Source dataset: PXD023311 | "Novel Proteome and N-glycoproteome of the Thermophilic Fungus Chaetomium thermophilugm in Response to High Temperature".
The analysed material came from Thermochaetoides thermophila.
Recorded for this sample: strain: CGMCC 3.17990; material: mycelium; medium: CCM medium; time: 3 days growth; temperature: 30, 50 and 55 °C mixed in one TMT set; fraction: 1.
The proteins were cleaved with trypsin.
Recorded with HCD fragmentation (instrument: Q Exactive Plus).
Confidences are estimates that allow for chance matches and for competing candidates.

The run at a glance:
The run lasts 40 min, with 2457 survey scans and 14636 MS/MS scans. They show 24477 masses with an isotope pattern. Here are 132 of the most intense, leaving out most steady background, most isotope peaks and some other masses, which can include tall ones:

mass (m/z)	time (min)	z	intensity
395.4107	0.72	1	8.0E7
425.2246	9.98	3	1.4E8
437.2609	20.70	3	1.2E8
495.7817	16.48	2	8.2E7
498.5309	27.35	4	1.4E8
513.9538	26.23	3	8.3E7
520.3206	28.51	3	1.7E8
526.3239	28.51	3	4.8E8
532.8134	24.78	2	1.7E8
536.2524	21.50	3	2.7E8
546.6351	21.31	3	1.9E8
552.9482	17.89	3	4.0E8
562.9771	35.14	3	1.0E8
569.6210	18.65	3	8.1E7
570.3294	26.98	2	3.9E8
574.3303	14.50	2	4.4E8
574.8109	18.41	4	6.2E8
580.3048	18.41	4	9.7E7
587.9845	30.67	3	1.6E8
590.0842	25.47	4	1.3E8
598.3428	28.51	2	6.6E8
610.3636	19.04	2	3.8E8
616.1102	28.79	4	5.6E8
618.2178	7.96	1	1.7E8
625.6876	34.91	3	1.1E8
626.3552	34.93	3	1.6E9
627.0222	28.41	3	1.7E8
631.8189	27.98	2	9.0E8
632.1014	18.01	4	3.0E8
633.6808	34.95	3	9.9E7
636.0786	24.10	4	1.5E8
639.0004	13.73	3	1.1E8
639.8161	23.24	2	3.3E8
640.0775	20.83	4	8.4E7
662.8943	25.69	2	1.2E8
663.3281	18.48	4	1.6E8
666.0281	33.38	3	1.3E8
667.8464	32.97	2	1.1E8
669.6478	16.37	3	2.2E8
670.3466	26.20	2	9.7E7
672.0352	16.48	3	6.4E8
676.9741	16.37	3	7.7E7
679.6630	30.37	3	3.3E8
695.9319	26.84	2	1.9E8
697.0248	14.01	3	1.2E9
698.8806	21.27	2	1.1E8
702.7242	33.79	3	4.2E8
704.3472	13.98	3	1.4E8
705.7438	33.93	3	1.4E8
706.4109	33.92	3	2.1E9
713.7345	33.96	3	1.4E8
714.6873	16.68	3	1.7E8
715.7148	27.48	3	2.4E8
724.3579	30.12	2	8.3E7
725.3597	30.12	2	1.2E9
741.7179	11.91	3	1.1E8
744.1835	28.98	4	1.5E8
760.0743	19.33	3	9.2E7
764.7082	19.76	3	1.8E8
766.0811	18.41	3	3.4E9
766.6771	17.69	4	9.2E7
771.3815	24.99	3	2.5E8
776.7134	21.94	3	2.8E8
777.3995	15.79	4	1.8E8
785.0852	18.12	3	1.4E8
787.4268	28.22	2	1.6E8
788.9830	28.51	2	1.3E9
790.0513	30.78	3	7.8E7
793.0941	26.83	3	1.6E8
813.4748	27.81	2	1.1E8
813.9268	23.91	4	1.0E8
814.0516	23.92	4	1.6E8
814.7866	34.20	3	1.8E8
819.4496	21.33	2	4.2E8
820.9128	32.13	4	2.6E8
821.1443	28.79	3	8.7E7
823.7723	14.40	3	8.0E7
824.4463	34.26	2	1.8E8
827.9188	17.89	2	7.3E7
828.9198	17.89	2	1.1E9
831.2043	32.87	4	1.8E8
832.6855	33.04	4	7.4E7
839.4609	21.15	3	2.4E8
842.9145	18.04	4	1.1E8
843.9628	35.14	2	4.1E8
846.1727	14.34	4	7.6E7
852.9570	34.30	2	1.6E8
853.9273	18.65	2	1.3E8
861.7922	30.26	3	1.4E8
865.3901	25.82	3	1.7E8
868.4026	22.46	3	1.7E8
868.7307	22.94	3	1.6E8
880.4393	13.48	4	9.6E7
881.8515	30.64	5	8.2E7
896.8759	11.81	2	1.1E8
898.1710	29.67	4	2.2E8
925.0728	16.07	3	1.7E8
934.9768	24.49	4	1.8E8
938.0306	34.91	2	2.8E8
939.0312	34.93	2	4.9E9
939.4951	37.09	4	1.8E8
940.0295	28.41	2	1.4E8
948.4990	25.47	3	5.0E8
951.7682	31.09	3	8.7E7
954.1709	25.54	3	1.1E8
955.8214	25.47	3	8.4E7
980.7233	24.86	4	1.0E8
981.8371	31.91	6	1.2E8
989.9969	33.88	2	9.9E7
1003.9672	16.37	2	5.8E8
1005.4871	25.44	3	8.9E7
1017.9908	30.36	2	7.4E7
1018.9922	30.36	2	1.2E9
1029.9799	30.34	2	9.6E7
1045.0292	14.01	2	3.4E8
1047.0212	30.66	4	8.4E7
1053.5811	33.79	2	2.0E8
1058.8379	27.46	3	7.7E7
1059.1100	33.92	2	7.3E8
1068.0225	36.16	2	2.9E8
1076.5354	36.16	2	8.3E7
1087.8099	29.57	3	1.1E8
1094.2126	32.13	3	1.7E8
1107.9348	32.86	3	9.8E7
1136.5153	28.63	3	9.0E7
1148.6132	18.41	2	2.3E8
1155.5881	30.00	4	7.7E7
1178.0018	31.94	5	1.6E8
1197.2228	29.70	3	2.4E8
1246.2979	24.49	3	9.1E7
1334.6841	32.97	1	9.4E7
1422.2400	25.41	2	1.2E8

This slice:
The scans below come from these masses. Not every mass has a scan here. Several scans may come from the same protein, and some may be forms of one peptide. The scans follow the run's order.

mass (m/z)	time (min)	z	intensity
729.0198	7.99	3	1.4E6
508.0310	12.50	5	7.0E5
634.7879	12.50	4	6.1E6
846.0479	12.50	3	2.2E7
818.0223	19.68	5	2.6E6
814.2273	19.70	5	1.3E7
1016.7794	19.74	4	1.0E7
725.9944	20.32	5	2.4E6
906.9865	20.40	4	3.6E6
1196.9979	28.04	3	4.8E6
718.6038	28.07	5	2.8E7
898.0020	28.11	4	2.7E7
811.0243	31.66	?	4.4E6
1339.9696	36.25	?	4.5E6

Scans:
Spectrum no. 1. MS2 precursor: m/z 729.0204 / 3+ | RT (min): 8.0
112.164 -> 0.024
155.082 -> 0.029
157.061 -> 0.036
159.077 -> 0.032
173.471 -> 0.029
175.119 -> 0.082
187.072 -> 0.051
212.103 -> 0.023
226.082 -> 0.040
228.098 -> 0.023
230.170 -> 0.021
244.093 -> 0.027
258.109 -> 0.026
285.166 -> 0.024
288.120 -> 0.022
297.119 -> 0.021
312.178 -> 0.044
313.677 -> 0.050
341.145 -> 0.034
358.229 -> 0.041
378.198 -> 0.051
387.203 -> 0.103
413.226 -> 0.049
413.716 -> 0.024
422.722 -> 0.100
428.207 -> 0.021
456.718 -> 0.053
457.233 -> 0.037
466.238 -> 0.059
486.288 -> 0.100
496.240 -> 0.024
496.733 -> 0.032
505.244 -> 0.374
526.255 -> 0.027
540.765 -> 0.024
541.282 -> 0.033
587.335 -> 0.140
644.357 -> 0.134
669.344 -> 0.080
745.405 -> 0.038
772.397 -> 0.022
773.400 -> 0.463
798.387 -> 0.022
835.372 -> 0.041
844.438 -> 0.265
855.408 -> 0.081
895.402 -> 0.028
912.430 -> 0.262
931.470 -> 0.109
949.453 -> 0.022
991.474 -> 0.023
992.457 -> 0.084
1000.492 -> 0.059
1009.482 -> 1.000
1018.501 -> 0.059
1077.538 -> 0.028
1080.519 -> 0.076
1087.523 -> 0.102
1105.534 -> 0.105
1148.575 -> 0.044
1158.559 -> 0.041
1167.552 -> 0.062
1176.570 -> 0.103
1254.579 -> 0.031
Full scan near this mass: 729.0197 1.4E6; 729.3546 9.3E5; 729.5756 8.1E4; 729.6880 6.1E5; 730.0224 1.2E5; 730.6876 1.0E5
Interpretation: (tmt)-QQTGEASSSAPGGEQQTHR (prob. 0.99)
Protein: Uncharacterized protein (CTHT_0052820, G0SDS5, Chaetomium thermophilum)
Marked peaks:
- int(PG), 155.082
- int(TG), 159.077
- y1, 175.119
- int(GE), 187.072
- int(PGG), 212.103
- int(GGE-H2O), 226.082
- intact tag, 230.170
- int(GGE), 244.093
- int(EQ), 258.109
- int(TGE), 288.120
- y2, 312.178
- int(PGGE), 341.145
- b1, 358.229
- y3, 413.226
- y7^2+, 428.207
- y8^2+, 456.718
- b2, 486.288
- y9-H2O^2+, 496.240
- y9-NH3^2+, 496.733
- y9^2+, 505.244
- y10^2+, 540.765
- y4, 541.282
- b3, 587.335
- b4, 644.357
- y5, 669.344
- a5, 745.405
- b5, 773.400
- y6, 798.387
- b6, 844.438
- y7, 855.408
- y8-NH3, 895.402
- y8, 912.430
- b7, 931.470
- y9-H2O, 991.474
- y9-NH3, 992.457
- b8-H2O, 1000.492
- y9, 1009.482
- b8, 1018.501
- a9, 1077.538
- y10, 1080.519
- b9-H2O, 1087.523
- b9, 1105.534
- a10, 1148.575
- b10-H2O, 1158.559
- y11, 1167.552
- b10, 1176.570
- y12, 1254.579

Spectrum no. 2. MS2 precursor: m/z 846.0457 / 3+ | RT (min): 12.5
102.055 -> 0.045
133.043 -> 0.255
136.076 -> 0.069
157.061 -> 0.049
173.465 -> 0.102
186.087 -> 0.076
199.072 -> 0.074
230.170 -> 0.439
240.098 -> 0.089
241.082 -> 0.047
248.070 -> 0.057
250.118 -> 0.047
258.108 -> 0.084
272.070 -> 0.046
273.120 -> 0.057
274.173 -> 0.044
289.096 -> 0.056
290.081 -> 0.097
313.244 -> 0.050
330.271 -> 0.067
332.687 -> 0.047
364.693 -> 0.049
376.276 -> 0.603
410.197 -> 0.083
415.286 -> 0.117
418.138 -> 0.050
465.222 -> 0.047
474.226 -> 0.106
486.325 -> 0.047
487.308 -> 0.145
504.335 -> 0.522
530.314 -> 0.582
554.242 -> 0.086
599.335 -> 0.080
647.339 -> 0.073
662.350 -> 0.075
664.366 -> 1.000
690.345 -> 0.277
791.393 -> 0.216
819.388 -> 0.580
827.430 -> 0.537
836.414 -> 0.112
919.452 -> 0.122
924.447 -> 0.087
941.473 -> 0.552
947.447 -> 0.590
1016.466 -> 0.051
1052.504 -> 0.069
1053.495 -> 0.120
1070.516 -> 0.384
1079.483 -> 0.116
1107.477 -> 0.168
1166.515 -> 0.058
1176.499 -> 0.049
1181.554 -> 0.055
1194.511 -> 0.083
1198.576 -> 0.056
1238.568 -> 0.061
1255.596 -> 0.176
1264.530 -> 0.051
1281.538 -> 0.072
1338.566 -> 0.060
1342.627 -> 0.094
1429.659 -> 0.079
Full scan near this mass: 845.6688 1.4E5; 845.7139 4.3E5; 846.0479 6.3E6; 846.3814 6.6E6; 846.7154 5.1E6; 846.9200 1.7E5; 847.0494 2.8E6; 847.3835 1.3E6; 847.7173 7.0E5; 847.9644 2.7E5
Interpretation: K(tmt)GDC(cam)EQC(cam)SSGQENYC(cam)QK(tmt) (prob. 0.50); alternatively (tmt)-KGDC(cam)EQC(cam)SSGQENYC(cam)QK(tmt) (prob. 0.50)
Too few site-determining ions to place the modification firmly.
Protein: alcohol dehydrogenase (NADP(+)) (CTHT_0000590, G0RYU3, Chaetomium thermophilum)
Marked peaks (top candidate):
- imm E, 102.055
- imm C(cam), 133.043
- imm Y, 136.076
- int(GQ), 186.087
- intact tag, 230.170
- int(EQ-H2O), 240.098
- int(C(cam)S), 248.070
- int(EQ), 258.108
- int(C(cam)E-H2O), 272.070
- int(SGQ), 273.120
- int(QC(cam)), 289.096
- int(C(cam)E), 290.081
- a1, 330.271
- y3^2+, 332.687
- y1, 376.276
- b5^2+, 410.197
- b2, 415.286
- int(C(cam)EQ), 418.138
- b6-H2O^2+, 465.222
- b6^2+, 474.226
- y2-H2O, 486.325
- y2-NH3, 487.308
- y2, 504.335
- b3, 530.314
- b7^2+, 554.242
- y3-NH3, 647.339
- a4, 662.350
- y3, 664.366
- b4, 690.345
- a5, 791.393
- b5, 819.388
- y4, 827.430
- a6, 919.452
- y5-NH3, 924.447
- y5, 941.473
- b6, 947.447
- y6-H2O, 1052.504
- y6-NH3, 1053.495
- y6, 1070.516
- a7, 1079.483
- b7, 1107.477
- a8, 1166.515
- b8-H2O, 1176.499
- y7-NH3, 1181.554
- b8, 1194.511
- y7, 1198.576
- y8-NH3, 1238.568
- y8, 1255.596
- b9, 1281.538
- b10, 1338.566
- y9, 1342.627
- y10, 1429.659

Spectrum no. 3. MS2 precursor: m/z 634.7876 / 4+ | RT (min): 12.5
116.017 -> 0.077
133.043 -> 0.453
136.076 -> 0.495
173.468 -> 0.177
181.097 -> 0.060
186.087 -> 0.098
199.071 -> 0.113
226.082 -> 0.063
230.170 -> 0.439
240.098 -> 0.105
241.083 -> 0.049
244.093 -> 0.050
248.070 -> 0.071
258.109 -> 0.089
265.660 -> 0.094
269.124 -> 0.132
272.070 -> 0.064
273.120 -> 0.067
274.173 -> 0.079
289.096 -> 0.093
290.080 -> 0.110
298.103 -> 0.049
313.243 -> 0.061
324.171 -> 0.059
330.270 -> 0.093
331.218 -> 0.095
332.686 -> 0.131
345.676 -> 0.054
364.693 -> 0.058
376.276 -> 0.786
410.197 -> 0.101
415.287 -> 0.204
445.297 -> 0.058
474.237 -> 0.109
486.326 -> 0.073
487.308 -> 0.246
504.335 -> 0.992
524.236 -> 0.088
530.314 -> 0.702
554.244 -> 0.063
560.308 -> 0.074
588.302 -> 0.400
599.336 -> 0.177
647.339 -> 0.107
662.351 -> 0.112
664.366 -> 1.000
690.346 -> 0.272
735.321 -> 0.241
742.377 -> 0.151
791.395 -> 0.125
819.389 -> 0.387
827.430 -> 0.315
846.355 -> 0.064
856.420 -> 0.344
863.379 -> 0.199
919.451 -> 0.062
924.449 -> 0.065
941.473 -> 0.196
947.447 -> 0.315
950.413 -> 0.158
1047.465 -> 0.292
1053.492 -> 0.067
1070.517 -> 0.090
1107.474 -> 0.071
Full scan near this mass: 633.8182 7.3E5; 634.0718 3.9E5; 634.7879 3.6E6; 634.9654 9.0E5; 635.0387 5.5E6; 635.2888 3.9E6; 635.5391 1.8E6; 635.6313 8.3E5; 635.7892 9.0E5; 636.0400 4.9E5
Interpretation: K(tmt)GDC(cam)EQC(cam)SSGQENYC(cam)QK(tmt) (prob. 0.75); alternatively (tmt)-KGDC(cam)EQC(cam)SSGQENYC(cam)QK(tmt) (prob. 0.25)
Too few site-determining ions to place the modification firmly.
Protein: alcohol dehydrogenase (NADP(+)) (CTHT_0000590, G0RYU3, Chaetomium thermophilum)
Marked peaks (top candidate):
- imm C(cam), 133.043
- imm Y, 136.076
- int(GQ), 186.087
- int(EN-H2O), 226.082
- intact tag, 230.170
- int(EQ-H2O), 240.098
- int(EN), 244.093
- int(C(cam)S), 248.070
- int(EQ), 258.109
- b3^2+, 265.660
- int(C(cam)E-H2O), 272.070
- int(SGQ), 273.120
- int(QC(cam)), 289.096
- int(C(cam)E), 290.080
- y3-NH3^2+, 324.171
- a1, 330.270
- y3^2+, 332.686
- b4^2+, 345.676
- y1, 376.276
- b5^2+, 410.197
- b2, 415.287
- y2-H2O, 486.326
- y2-NH3, 487.308
- y2, 504.335
- b3, 530.314
- b7^2+, 554.244
- y3-NH3, 647.339
- a4, 662.351
- y3, 664.366
- b4, 690.346
- a5, 791.395
- b5, 819.389
- y4, 827.430
- b13-H2O^2+, 846.355
- a6, 919.451
- y5-NH3, 924.449
- y5, 941.473
- b6, 947.447
- y6-NH3, 1053.492
- y6, 1070.517
- b7, 1107.474

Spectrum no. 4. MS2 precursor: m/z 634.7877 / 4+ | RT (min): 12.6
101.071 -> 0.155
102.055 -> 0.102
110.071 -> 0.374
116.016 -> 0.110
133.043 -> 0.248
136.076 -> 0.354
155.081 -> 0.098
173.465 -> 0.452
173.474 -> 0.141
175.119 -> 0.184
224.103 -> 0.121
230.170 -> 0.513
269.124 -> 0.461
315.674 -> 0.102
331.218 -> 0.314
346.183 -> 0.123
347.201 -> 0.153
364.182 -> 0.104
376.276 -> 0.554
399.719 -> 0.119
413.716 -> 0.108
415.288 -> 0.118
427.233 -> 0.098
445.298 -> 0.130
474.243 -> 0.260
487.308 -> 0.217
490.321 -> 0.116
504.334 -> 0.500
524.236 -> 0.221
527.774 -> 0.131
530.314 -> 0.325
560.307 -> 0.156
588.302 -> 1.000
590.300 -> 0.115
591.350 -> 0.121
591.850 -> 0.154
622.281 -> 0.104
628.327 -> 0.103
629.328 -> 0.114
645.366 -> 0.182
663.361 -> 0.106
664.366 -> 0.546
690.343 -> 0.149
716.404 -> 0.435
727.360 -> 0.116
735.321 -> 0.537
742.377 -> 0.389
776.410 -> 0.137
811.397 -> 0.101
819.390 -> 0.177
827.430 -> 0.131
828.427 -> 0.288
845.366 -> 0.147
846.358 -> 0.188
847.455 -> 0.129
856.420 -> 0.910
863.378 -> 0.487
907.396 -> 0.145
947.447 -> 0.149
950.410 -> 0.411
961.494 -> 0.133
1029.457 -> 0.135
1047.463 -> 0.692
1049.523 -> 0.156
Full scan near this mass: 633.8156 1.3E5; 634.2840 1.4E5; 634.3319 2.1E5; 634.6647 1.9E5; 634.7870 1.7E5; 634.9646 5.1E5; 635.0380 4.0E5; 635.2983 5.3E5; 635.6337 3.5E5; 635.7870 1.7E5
Interpretation: K(tmt)GDC(cam)EQC(cam)SSGQENYC(cam)QK(tmt) (prob. 0.95)
Protein: alcohol dehydrogenase (NADP(+)) (CTHT_0000590, G0RYU3, Chaetomium thermophilum)
Marked peaks:
- imm Q, 101.071
- imm E, 102.055
- imm C(cam), 133.043
- imm Y, 136.076
- intact tag, 230.170
- y1, 376.276
- b2, 415.288
- y2-NH3, 487.308
- y2, 504.334
- b3, 530.314
- y3, 664.366
- b4, 690.343
- b5, 819.390
- y4, 827.430
- b13-H2O^2+, 846.358
- b6, 947.447

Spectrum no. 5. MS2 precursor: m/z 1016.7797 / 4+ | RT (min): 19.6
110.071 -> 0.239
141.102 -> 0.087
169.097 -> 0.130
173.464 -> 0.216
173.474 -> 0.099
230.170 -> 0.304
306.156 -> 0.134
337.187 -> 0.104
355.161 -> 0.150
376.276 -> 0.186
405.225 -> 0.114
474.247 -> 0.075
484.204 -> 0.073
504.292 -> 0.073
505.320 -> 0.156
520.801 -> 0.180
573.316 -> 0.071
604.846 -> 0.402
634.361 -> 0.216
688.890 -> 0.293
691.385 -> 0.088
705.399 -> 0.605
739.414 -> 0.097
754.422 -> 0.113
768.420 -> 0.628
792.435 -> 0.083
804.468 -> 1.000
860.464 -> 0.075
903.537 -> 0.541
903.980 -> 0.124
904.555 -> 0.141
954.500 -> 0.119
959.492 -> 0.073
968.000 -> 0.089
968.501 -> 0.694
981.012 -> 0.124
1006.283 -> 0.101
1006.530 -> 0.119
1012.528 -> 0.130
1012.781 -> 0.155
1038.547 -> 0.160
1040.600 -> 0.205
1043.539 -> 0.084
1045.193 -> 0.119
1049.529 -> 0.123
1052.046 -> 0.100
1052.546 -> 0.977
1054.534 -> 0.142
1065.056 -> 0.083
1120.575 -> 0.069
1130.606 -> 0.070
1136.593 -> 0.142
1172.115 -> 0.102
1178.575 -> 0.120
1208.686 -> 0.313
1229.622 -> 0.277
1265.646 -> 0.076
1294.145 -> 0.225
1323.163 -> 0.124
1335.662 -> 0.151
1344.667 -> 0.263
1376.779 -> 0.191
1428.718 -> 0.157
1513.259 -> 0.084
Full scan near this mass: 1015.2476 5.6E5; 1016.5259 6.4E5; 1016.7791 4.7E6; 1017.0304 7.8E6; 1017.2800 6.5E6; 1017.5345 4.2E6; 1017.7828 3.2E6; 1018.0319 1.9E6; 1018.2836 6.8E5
Interpretation: (tmt)-SATTTTQEEK(tmt)PSSEPAPAADETPAPAHVVAEEK(tmt) (prob. 0.99)
Protein: Uncharacterized protein (CTHT_0052820, G0SDS5, Chaetomium thermophilum)
Marked peaks:
- imm H, 110.071
- int(PA-CO), 141.102
- int(PA), 169.097
- intact tag, 230.170
- int(PAH), 306.156
- int(PAPA), 337.187
- int(PAAD), 355.161
- y1, 376.276
- int(PAHV), 405.225
- int(PAPAH), 474.247
- int(PAADE), 484.204
- int(PAHVV), 504.292
- y2, 505.320
- y7^2+, 520.801
- int(PAPAHV), 573.316
- y9^2+, 604.846
- y3, 634.361
- y11^2+, 688.890
- b5, 691.385
- y4, 705.399
- y12^2+, 739.414
- b10^2+, 768.420
- b6, 792.435
- y5, 804.468
- b12^2+, 860.464
- y6, 903.537
- b13^2+, 903.980
- b14-H2O^2+, 959.492
- b14^2+, 968.501
- y17^2+, 981.012
- p-NH3^4+, 1012.528
- p-NH3^4+ 13C, 1012.781
- y7, 1040.600
- b16-H2O^2+, 1043.539
- b8, 1049.529
- b16^2+, 1052.546
- b27^3+, 1054.534
- y19^2+, 1065.056
- b29^3+, 1120.575
- b18^2+, 1136.593
- b19^2+, 1172.115
- b9, 1178.575
- y9, 1208.686
- b20^2+, 1229.622
- b21^2+, 1294.145
- b22-H2O^2+, 1335.662
- b22^2+, 1344.667
- y11, 1376.779
- b24^2+, 1428.718

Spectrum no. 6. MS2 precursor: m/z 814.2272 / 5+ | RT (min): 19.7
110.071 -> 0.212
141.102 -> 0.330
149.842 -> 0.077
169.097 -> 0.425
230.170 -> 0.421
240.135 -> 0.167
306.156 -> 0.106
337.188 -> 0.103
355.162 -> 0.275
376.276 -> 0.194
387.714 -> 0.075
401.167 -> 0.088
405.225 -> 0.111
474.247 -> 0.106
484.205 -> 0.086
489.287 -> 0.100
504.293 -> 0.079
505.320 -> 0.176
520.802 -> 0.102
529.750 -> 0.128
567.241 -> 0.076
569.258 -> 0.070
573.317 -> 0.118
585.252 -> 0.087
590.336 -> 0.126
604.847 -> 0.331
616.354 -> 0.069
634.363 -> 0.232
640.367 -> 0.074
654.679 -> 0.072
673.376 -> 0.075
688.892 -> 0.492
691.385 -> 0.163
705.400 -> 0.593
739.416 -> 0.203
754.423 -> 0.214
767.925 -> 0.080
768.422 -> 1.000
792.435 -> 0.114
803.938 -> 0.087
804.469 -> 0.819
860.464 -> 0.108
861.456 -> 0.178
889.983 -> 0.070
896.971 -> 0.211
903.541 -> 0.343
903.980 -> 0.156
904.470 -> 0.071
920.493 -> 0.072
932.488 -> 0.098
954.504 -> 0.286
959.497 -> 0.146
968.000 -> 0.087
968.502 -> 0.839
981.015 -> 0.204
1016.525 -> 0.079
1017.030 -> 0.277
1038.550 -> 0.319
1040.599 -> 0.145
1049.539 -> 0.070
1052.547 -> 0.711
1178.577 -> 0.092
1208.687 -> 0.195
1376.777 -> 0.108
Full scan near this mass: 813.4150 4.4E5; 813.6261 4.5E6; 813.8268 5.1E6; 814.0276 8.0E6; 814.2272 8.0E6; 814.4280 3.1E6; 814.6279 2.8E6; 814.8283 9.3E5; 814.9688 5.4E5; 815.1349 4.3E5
Interpretation: (tmt)-SATTTTQEEK(tmt)PSSEPAPAADETPAPAHVVAEEK(tmt) as its M+3 isotope (prob. 0.99)
Protein: Uncharacterized protein (CTHT_0052820, G0SDS5, Chaetomium thermophilum)
Marked peaks:
- imm H, 110.071
- int(PA-CO), 141.102
- int(PA), 169.097
- intact tag, 230.170
- int(APA), 240.135
- int(PAH), 306.156
- int(PAPA), 337.188
- int(PAAD), 355.162
- y1, 376.276
- int(PSSE), 401.167
- int(PAHV), 405.225
- int(PAPAH), 474.247
- int(PAADE), 484.205
- b3, 489.287
- int(PAHVV), 504.293
- y2, 505.320
- y7^2+, 520.802
- int(PSSEPA), 569.258
- int(PAPAHV), 573.317
- int(PAADET), 585.252
- b4, 590.336
- y9^2+, 604.847
- y3-H2O, 616.354
- y3, 634.363
- y10^2+, 640.367
- b5-H2O, 673.376
- y11^2+, 688.892
- b5, 691.385
- y4, 705.400
- y12^2+, 739.416
- b10^2+, 768.422
- b6, 792.435
- y13^2+, 803.938
- y5, 804.469
- b12^2+, 860.464
- y14^2+, 861.456
- y15^2+, 896.971
- y6, 903.541
- b13^2+, 903.980
- b7, 920.493
- y16^2+, 932.488
- b14-H2O^2+, 959.497
- b14^2+, 968.502
- y17^2+, 981.015
- y18^2+, 1016.525
- b15^2+, 1017.030
- y7, 1040.599
- b8, 1049.539
- b16^2+, 1052.547
- b9, 1178.577
- y9, 1208.687
- y11, 1376.777

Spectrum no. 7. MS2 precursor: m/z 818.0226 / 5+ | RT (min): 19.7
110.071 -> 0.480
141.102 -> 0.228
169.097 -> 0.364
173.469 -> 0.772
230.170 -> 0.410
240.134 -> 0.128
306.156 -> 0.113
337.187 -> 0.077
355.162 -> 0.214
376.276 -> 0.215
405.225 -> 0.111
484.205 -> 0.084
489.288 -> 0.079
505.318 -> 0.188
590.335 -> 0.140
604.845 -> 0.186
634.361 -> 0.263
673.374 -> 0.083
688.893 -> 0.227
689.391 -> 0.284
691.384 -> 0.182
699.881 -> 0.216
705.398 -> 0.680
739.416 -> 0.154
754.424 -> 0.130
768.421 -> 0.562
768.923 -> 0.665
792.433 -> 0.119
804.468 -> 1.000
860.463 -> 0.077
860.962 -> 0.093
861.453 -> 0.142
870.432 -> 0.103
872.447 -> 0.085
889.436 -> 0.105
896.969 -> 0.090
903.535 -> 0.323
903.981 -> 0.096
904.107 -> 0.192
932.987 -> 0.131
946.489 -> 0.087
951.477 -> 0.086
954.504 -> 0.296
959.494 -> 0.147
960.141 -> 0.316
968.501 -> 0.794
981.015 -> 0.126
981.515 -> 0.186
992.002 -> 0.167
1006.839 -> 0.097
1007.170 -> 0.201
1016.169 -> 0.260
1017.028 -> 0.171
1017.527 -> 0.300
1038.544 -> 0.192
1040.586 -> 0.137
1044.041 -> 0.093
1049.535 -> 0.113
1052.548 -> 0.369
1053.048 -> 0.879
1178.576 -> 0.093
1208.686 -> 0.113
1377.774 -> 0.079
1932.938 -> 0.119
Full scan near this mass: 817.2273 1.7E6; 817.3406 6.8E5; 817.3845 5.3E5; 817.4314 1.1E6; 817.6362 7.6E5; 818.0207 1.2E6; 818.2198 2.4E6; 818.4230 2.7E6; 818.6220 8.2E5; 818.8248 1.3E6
Against scan 5, the neutral mass is about 21.99 Da heavier. Shared peaks include scan 5's y4, y5, y6, y7, y9, y9^2+, y11^2+ and y12^2+. Moved by the same mass, divided by the ion's charge: scan 5's y17^2+ to 992.002.
Interpretation: (tmt)-SATTTTQEEK(tmt)PSSEPAPAADETPAPAHVVAEEK(tmt) with a sodium ion in place of a proton (+21.982 Da); the site is not settled (prob. 0.90)
Protein: Uncharacterized protein (CTHT_0052820, G0SDS5, Chaetomium thermophilum)
Marked peaks:
- imm H, 110.071
- int(PA-CO), 141.102
- int(PA), 169.097
- intact tag, 230.170
- int(APA), 240.134
- int(PAH), 306.156
- int(PAPA), 337.187
- int(PAAD), 355.162
- y1, 376.276
- int(PAHV), 405.225
- b3, 489.288
- y2, 505.318
- b4, 590.335
- y9^2+, 604.845
- y3, 634.361
- b5-H2O, 673.374
- y11^2+, 688.893
- y11^2+ 13C, 689.391
- b5, 691.384
- y4, 705.398
- y12^2+, 739.416
- b10^2+, 768.421
- b10^2+ 13C, 768.923
- b6, 792.433
- y5, 804.468
- b12^2+, 860.463
- b12^2+ 13C, 860.962
- y14^2+, 872.447
- y6, 903.535
- b13^2+, 903.981
- b14-H2O^2+, 959.494
- b14^2+, 968.501
- y17^2+, 992.002
- b15^2+, 1017.028
- b15^2+ 13C, 1017.527
- y7, 1040.586
- b16-NH3^2+, 1044.041
- b8, 1049.535
- b16^2+, 1052.548
- b16^2+ 13C, 1053.048
- b9, 1178.576
- y9, 1208.686

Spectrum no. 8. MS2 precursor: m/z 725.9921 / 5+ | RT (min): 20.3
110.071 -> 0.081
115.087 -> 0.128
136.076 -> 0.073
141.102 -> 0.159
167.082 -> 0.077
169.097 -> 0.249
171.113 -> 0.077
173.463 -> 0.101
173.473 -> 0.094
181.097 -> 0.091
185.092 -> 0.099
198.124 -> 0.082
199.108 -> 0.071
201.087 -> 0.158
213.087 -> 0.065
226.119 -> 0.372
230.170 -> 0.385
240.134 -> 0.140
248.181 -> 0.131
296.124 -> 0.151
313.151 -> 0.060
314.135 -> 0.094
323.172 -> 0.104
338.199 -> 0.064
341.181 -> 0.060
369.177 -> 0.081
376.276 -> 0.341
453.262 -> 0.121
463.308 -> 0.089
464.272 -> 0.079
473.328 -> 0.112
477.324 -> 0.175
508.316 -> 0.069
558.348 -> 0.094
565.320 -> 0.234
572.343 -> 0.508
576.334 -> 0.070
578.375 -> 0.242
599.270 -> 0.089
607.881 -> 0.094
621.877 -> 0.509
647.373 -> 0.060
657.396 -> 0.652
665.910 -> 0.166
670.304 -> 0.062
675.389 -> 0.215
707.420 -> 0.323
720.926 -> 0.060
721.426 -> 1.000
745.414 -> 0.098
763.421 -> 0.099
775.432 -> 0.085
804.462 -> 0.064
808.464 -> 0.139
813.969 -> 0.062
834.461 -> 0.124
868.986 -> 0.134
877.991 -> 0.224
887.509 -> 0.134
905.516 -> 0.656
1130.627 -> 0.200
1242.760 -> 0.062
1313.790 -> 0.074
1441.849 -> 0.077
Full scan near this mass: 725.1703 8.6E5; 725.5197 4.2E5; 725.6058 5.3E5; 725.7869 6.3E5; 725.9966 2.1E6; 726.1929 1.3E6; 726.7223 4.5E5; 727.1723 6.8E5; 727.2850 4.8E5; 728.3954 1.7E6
Interpretation: (tmt)-AK(tmt)VEEQVAQPSEPAATEEAAPQPTETTK(tmt) as its M+1 isotope (prob. 0.90)
Protein: Uncharacterized protein (CTHT_0052820, G0SDS5, Chaetomium thermophilum)
Marked peaks:
- int(PA-CO), 141.102
- int(PS-H2O), 167.082
- int(PA), 169.097
- int(VA), 171.113
- int(PT-H2O), 181.097
- int(PS), 185.092
- int(QP-CO), 198.124
- int(PT), 199.108
- int(EA), 201.087
- int(QP), 226.119
- intact tag, 230.170
- int(PAA), 240.134
- int(PSE-H2O), 296.124
- int(QPS), 313.151
- int(PSE), 314.135
- int(PQP), 323.172
- int(PAAT), 341.181
- int(EPAA), 369.177
- y1, 376.276
- y6^2+, 453.262
- y2, 477.324
- b5^2+, 508.316
- b6^2+, 572.343
- y3, 578.375
- int(PAATEE), 599.270
- b7^2+, 621.877
- b8^2+, 657.396
- y4, 707.420
- b9^2+, 721.426
- b11-H2O^2+, 804.462
- y5, 808.464
- b12-H2O^2+, 868.986
- b12^2+, 877.991
- y6-H2O, 887.509
- y6, 905.516
- y8, 1130.627
- b7, 1242.760
- b8, 1313.790
- b9, 1441.849

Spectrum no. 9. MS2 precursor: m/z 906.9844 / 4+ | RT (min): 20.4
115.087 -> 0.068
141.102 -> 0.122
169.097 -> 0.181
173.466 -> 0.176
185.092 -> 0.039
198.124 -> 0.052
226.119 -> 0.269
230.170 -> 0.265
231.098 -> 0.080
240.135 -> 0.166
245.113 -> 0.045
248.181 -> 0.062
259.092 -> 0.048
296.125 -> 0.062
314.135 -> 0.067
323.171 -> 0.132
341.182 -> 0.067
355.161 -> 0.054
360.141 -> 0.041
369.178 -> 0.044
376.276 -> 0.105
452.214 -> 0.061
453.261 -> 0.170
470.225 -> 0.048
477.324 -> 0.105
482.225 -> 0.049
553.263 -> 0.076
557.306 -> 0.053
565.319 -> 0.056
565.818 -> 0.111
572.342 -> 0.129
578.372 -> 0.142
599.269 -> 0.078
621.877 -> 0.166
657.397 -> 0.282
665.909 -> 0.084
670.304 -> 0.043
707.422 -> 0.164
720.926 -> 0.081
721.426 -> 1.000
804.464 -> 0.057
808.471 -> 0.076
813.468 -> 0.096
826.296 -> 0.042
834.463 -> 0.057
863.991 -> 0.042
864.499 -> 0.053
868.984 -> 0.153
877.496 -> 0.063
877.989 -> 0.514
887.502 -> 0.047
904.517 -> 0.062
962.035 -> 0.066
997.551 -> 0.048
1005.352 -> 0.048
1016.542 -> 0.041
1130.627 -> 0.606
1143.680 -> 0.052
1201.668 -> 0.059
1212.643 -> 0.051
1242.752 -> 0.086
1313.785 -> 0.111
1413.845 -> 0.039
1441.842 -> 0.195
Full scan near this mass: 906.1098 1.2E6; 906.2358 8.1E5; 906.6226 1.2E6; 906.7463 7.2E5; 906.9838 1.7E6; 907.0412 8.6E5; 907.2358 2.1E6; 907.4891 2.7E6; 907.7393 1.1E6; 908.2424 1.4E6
Interpretation: (tmt)-AK(tmt)VEEQVAQPSEPAATEEAAPQPTETTK(tmt) (prob. 0.99)
Protein: Uncharacterized protein (CTHT_0052820, G0SDS5, Chaetomium thermophilum)
Marked peaks:
- int(PA-CO), 141.102
- int(PA), 169.097
- int(PS), 185.092
- int(QP-CO), 198.124
- int(QP), 226.119
- intact tag, 230.170
- int(TE), 231.098
- int(PAA), 240.135
- int(EE), 259.092
- int(PSE-H2O), 296.125
- int(PSE), 314.135
- int(PQP), 323.171
- int(PAAT), 341.182
- int(TEE), 360.141
- int(EPAA), 369.178
- y1, 376.276
- y6^2+, 453.261
- int(PAATE), 470.225
- y2, 477.324
- int(PSEPA), 482.225
- int(PQPTE), 553.263
- y8-NH3^2+, 557.306
- y8^2+, 565.818
- b6^2+, 572.342
- y3, 578.372
- int(PAATEE), 599.269
- b7^2+, 621.877
- b8^2+, 657.397
- b9^2+, 721.426
- b11-H2O^2+, 804.464
- y5, 808.471
- b11^2+, 813.468
- b12-H2O^2+, 868.984
- b12^2+, 877.989
- y6-H2O, 887.502
- b14^2+, 962.035
- b15^2+, 997.551
- y7-NH3, 1016.542
- y8, 1130.627
- b6, 1143.680
- y9, 1201.668
- b19^2+, 1212.643
- b7, 1242.752
- b8, 1313.785
- a9, 1413.845
- b9, 1441.842

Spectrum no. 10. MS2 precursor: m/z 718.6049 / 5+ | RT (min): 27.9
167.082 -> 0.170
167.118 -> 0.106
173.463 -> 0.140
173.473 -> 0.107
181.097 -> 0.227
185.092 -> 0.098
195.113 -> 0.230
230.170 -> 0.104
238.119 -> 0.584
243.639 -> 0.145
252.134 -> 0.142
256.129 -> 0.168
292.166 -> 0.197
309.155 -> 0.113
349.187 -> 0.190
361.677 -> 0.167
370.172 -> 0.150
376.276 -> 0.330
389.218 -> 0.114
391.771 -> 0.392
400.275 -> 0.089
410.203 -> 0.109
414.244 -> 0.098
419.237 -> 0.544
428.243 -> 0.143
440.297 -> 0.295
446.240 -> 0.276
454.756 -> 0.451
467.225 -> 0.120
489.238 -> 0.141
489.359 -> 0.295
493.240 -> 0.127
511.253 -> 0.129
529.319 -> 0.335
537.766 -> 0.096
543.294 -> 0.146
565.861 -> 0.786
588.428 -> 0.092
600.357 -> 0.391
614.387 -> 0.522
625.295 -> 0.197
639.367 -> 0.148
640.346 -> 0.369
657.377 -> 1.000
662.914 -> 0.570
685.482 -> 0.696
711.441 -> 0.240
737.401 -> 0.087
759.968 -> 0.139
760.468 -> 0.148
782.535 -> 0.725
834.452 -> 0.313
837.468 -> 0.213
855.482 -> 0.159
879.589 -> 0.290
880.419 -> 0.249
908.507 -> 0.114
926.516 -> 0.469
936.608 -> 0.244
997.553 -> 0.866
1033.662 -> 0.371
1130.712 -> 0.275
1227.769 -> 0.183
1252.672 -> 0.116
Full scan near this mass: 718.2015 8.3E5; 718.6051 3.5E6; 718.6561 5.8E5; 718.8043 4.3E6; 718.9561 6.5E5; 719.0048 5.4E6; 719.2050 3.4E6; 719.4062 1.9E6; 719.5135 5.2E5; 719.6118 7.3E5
Interpretation: (tmt)-AVEAGPTAAPSAPSAPSGGAPPPPPPPPGPPPVLK(tmt) (prob. 0.99)
Protein: Adenylyl cyclase-associated protein (CTHT_0034130, G0S645, Chaetomium thermophilum)
Marked peaks:
- int(PS-H2O), 167.082
- int(PP-CO), 167.118
- int(PS), 185.092
- int(PP), 195.113
- intact tag, 230.170
- int(GPT-H2O), 238.119
- int(PPG), 252.134
- int(GPT), 256.129
- int(PPP), 292.166
- int(PPPG), 349.187
- int(PSGGA), 370.172
- y1, 376.276
- int(PPPP), 389.218
- y5^2+, 391.771
- b2, 400.275
- y6^2+, 440.297
- int(PPPPG), 446.240
- int(PSGGAP), 467.225
- y2, 489.359
- int(PSAPSA), 511.253
- b3, 529.319
- int(PPPPPG), 543.294
- y9^2+, 565.861
- y3, 588.428
- b4, 600.357
- y10^2+, 614.387
- b5-H2O, 639.367
- b5, 657.377
- y11^2+, 662.914
- y4, 685.482
- y12^2+, 711.441
- y13^2+, 759.968
- y13^2+ 13C, 760.468
- y5, 782.535
- b7-H2O, 837.468
- b7, 855.482
- y6, 879.589
- b8-H2O, 908.507
- b8, 926.516
- y7, 936.608
- b9, 997.553
- y8, 1033.662
- y9, 1130.712
- y10, 1227.769
- b12, 1252.672

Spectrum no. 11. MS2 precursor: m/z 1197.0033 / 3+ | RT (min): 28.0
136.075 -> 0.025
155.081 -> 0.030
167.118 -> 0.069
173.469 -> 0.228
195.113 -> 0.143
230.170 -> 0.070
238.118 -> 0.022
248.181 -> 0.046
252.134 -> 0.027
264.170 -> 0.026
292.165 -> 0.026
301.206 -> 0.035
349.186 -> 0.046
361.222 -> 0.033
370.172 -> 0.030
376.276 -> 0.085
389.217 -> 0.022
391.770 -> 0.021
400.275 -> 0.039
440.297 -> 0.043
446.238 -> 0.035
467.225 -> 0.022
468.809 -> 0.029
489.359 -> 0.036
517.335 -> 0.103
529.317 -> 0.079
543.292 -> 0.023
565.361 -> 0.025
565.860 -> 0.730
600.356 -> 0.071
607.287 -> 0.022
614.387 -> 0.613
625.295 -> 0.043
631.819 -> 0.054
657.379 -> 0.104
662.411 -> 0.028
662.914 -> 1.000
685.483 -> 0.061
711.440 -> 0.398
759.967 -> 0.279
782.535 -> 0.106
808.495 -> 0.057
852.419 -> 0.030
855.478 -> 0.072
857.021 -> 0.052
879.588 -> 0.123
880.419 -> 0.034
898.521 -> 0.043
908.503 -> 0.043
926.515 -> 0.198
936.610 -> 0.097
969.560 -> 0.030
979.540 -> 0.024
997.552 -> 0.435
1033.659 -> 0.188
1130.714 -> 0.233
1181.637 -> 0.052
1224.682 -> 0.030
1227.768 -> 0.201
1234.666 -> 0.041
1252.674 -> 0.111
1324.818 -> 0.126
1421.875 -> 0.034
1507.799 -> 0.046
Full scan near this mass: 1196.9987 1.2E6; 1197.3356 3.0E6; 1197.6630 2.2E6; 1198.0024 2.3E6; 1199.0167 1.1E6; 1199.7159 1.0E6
The same neutral mass as scan 10, in a different charge state and at about the same time. Recurring here: that scan's y8, y9, y9^2+, y10, y10^2+, y11^2+, y12^2+ and y13^2+.
Interpretation: (tmt)-AVEAGPTAAPSAPSAPSGGAPPPPPPPPGPPPVLK(tmt) (prob. 0.99)
Protein: Adenylyl cyclase-associated protein (CTHT_0034130, G0S645, Chaetomium thermophilum)
Marked peaks:
- int(GP), 155.081
- int(PP-CO), 167.118
- int(PP), 195.113
- intact tag, 230.170
- int(PPG), 252.134
- int(PPP), 292.165
- b1, 301.206
- int(PPPG), 349.186
- int(PSGGA), 370.172
- y1, 376.276
- int(PPPP), 389.217
- y5^2+, 391.770
- b2, 400.275
- y6^2+, 440.297
- int(PPPPG), 446.238
- int(PSGGAP), 467.225
- y7^2+, 468.809
- y2, 489.359
- y8^2+, 517.335
- b3, 529.317
- int(PPPPPG), 543.292
- y9^2+, 565.860
- b4, 600.356
- y10^2+, 614.387
- b5, 657.379
- y11^2+, 662.914
- y4, 685.483
- y12^2+, 711.440
- y13^2+, 759.967
- y5, 782.535
- y14^2+, 808.495
- b7, 855.478
- y15^2+, 857.021
- y6, 879.588
- a8, 898.521
- b8-H2O, 908.503
- b8, 926.515
- y7, 936.610
- a9, 969.560
- b9-H2O, 979.540
- b9, 997.552
- y8, 1033.659
- y9, 1130.714
- b11, 1181.637
- a12, 1224.682
- y10, 1227.768
- b12-H2O, 1234.666
- b12, 1252.674
- y11, 1324.818
- y12, 1421.875
- b15, 1507.799

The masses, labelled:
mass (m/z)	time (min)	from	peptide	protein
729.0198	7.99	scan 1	(tmt)-QQTGEASSSAPGGEQQTHR	Uncharacterized protein (G0SDS5)
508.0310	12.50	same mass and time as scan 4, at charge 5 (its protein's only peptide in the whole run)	K(tmt)GDC(cam)EQC(cam)SSGQENYC(cam)QK(tmt)	alcohol dehydrogenase (NADP(+)) (G0RYU3) (rests on one peptide)
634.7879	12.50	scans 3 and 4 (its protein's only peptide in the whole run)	K(tmt)GDC(cam)EQC(cam)SSGQENYC(cam)QK(tmt)	alcohol dehydrogenase (NADP(+)) (G0RYU3) (rests on one peptide)
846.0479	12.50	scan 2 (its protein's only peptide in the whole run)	K(tmt)GDC(cam)EQC(cam)SSGQENYC(cam)QK(tmt) (site uncertain)	alcohol dehydrogenase (NADP(+)) (G0RYU3) (rests on one peptide)
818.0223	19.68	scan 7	(tmt)-SATTTTQEEK(tmt)PSSEPAPAADETPAPAHVVAEEK(tmt) plus a sodium ion in place of a proton (+21.982 Da), site not determined	Uncharacterized protein (G0SDS5)
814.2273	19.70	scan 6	(tmt)-SATTTTQEEK(tmt)PSSEPAPAADETPAPAHVVAEEK(tmt) as its M+3 isotope	Uncharacterized protein (G0SDS5)
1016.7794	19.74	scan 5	(tmt)-SATTTTQEEK(tmt)PSSEPAPAADETPAPAHVVAEEK(tmt)	Uncharacterized protein (G0SDS5)
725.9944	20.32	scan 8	(tmt)-AK(tmt)VEEQVAQPSEPAATEEAAPQPTETTK(tmt) as its M+1 isotope	Uncharacterized protein (G0SDS5)
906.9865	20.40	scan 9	(tmt)-AK(tmt)VEEQVAQPSEPAATEEAAPQPTETTK(tmt)	Uncharacterized protein (G0SDS5)
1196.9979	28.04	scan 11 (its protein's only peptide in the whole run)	(tmt)-AVEAGPTAAPSAPSAPSGGAPPPPPPPPGPPPVLK(tmt)	Adenylyl cyclase-associated protein (G0S645) (rests on one peptide)
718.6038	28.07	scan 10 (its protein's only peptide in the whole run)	(tmt)-AVEAGPTAAPSAPSAPSGGAPPPPPPPPGPPPVLK(tmt)	Adenylyl cyclase-associated protein (G0S645) (rests on one peptide)
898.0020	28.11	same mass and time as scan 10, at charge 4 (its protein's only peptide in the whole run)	(tmt)-AVEAGPTAAPSAPSAPSGGAPPPPPPPPGPPPVLK(tmt)	Adenylyl cyclase-associated protein (G0S645) (rests on one peptide)
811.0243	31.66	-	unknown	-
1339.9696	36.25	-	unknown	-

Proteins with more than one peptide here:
- Scans 1, 5, 6, 7, 8 and 9: 3 peptides of Uncharacterized protein (CTHT_0052820, G0SDS5, Chaetomium thermophilum). These scans cover residues 246-278, 4486-4513 and 6835-6853 of its 6883 residues.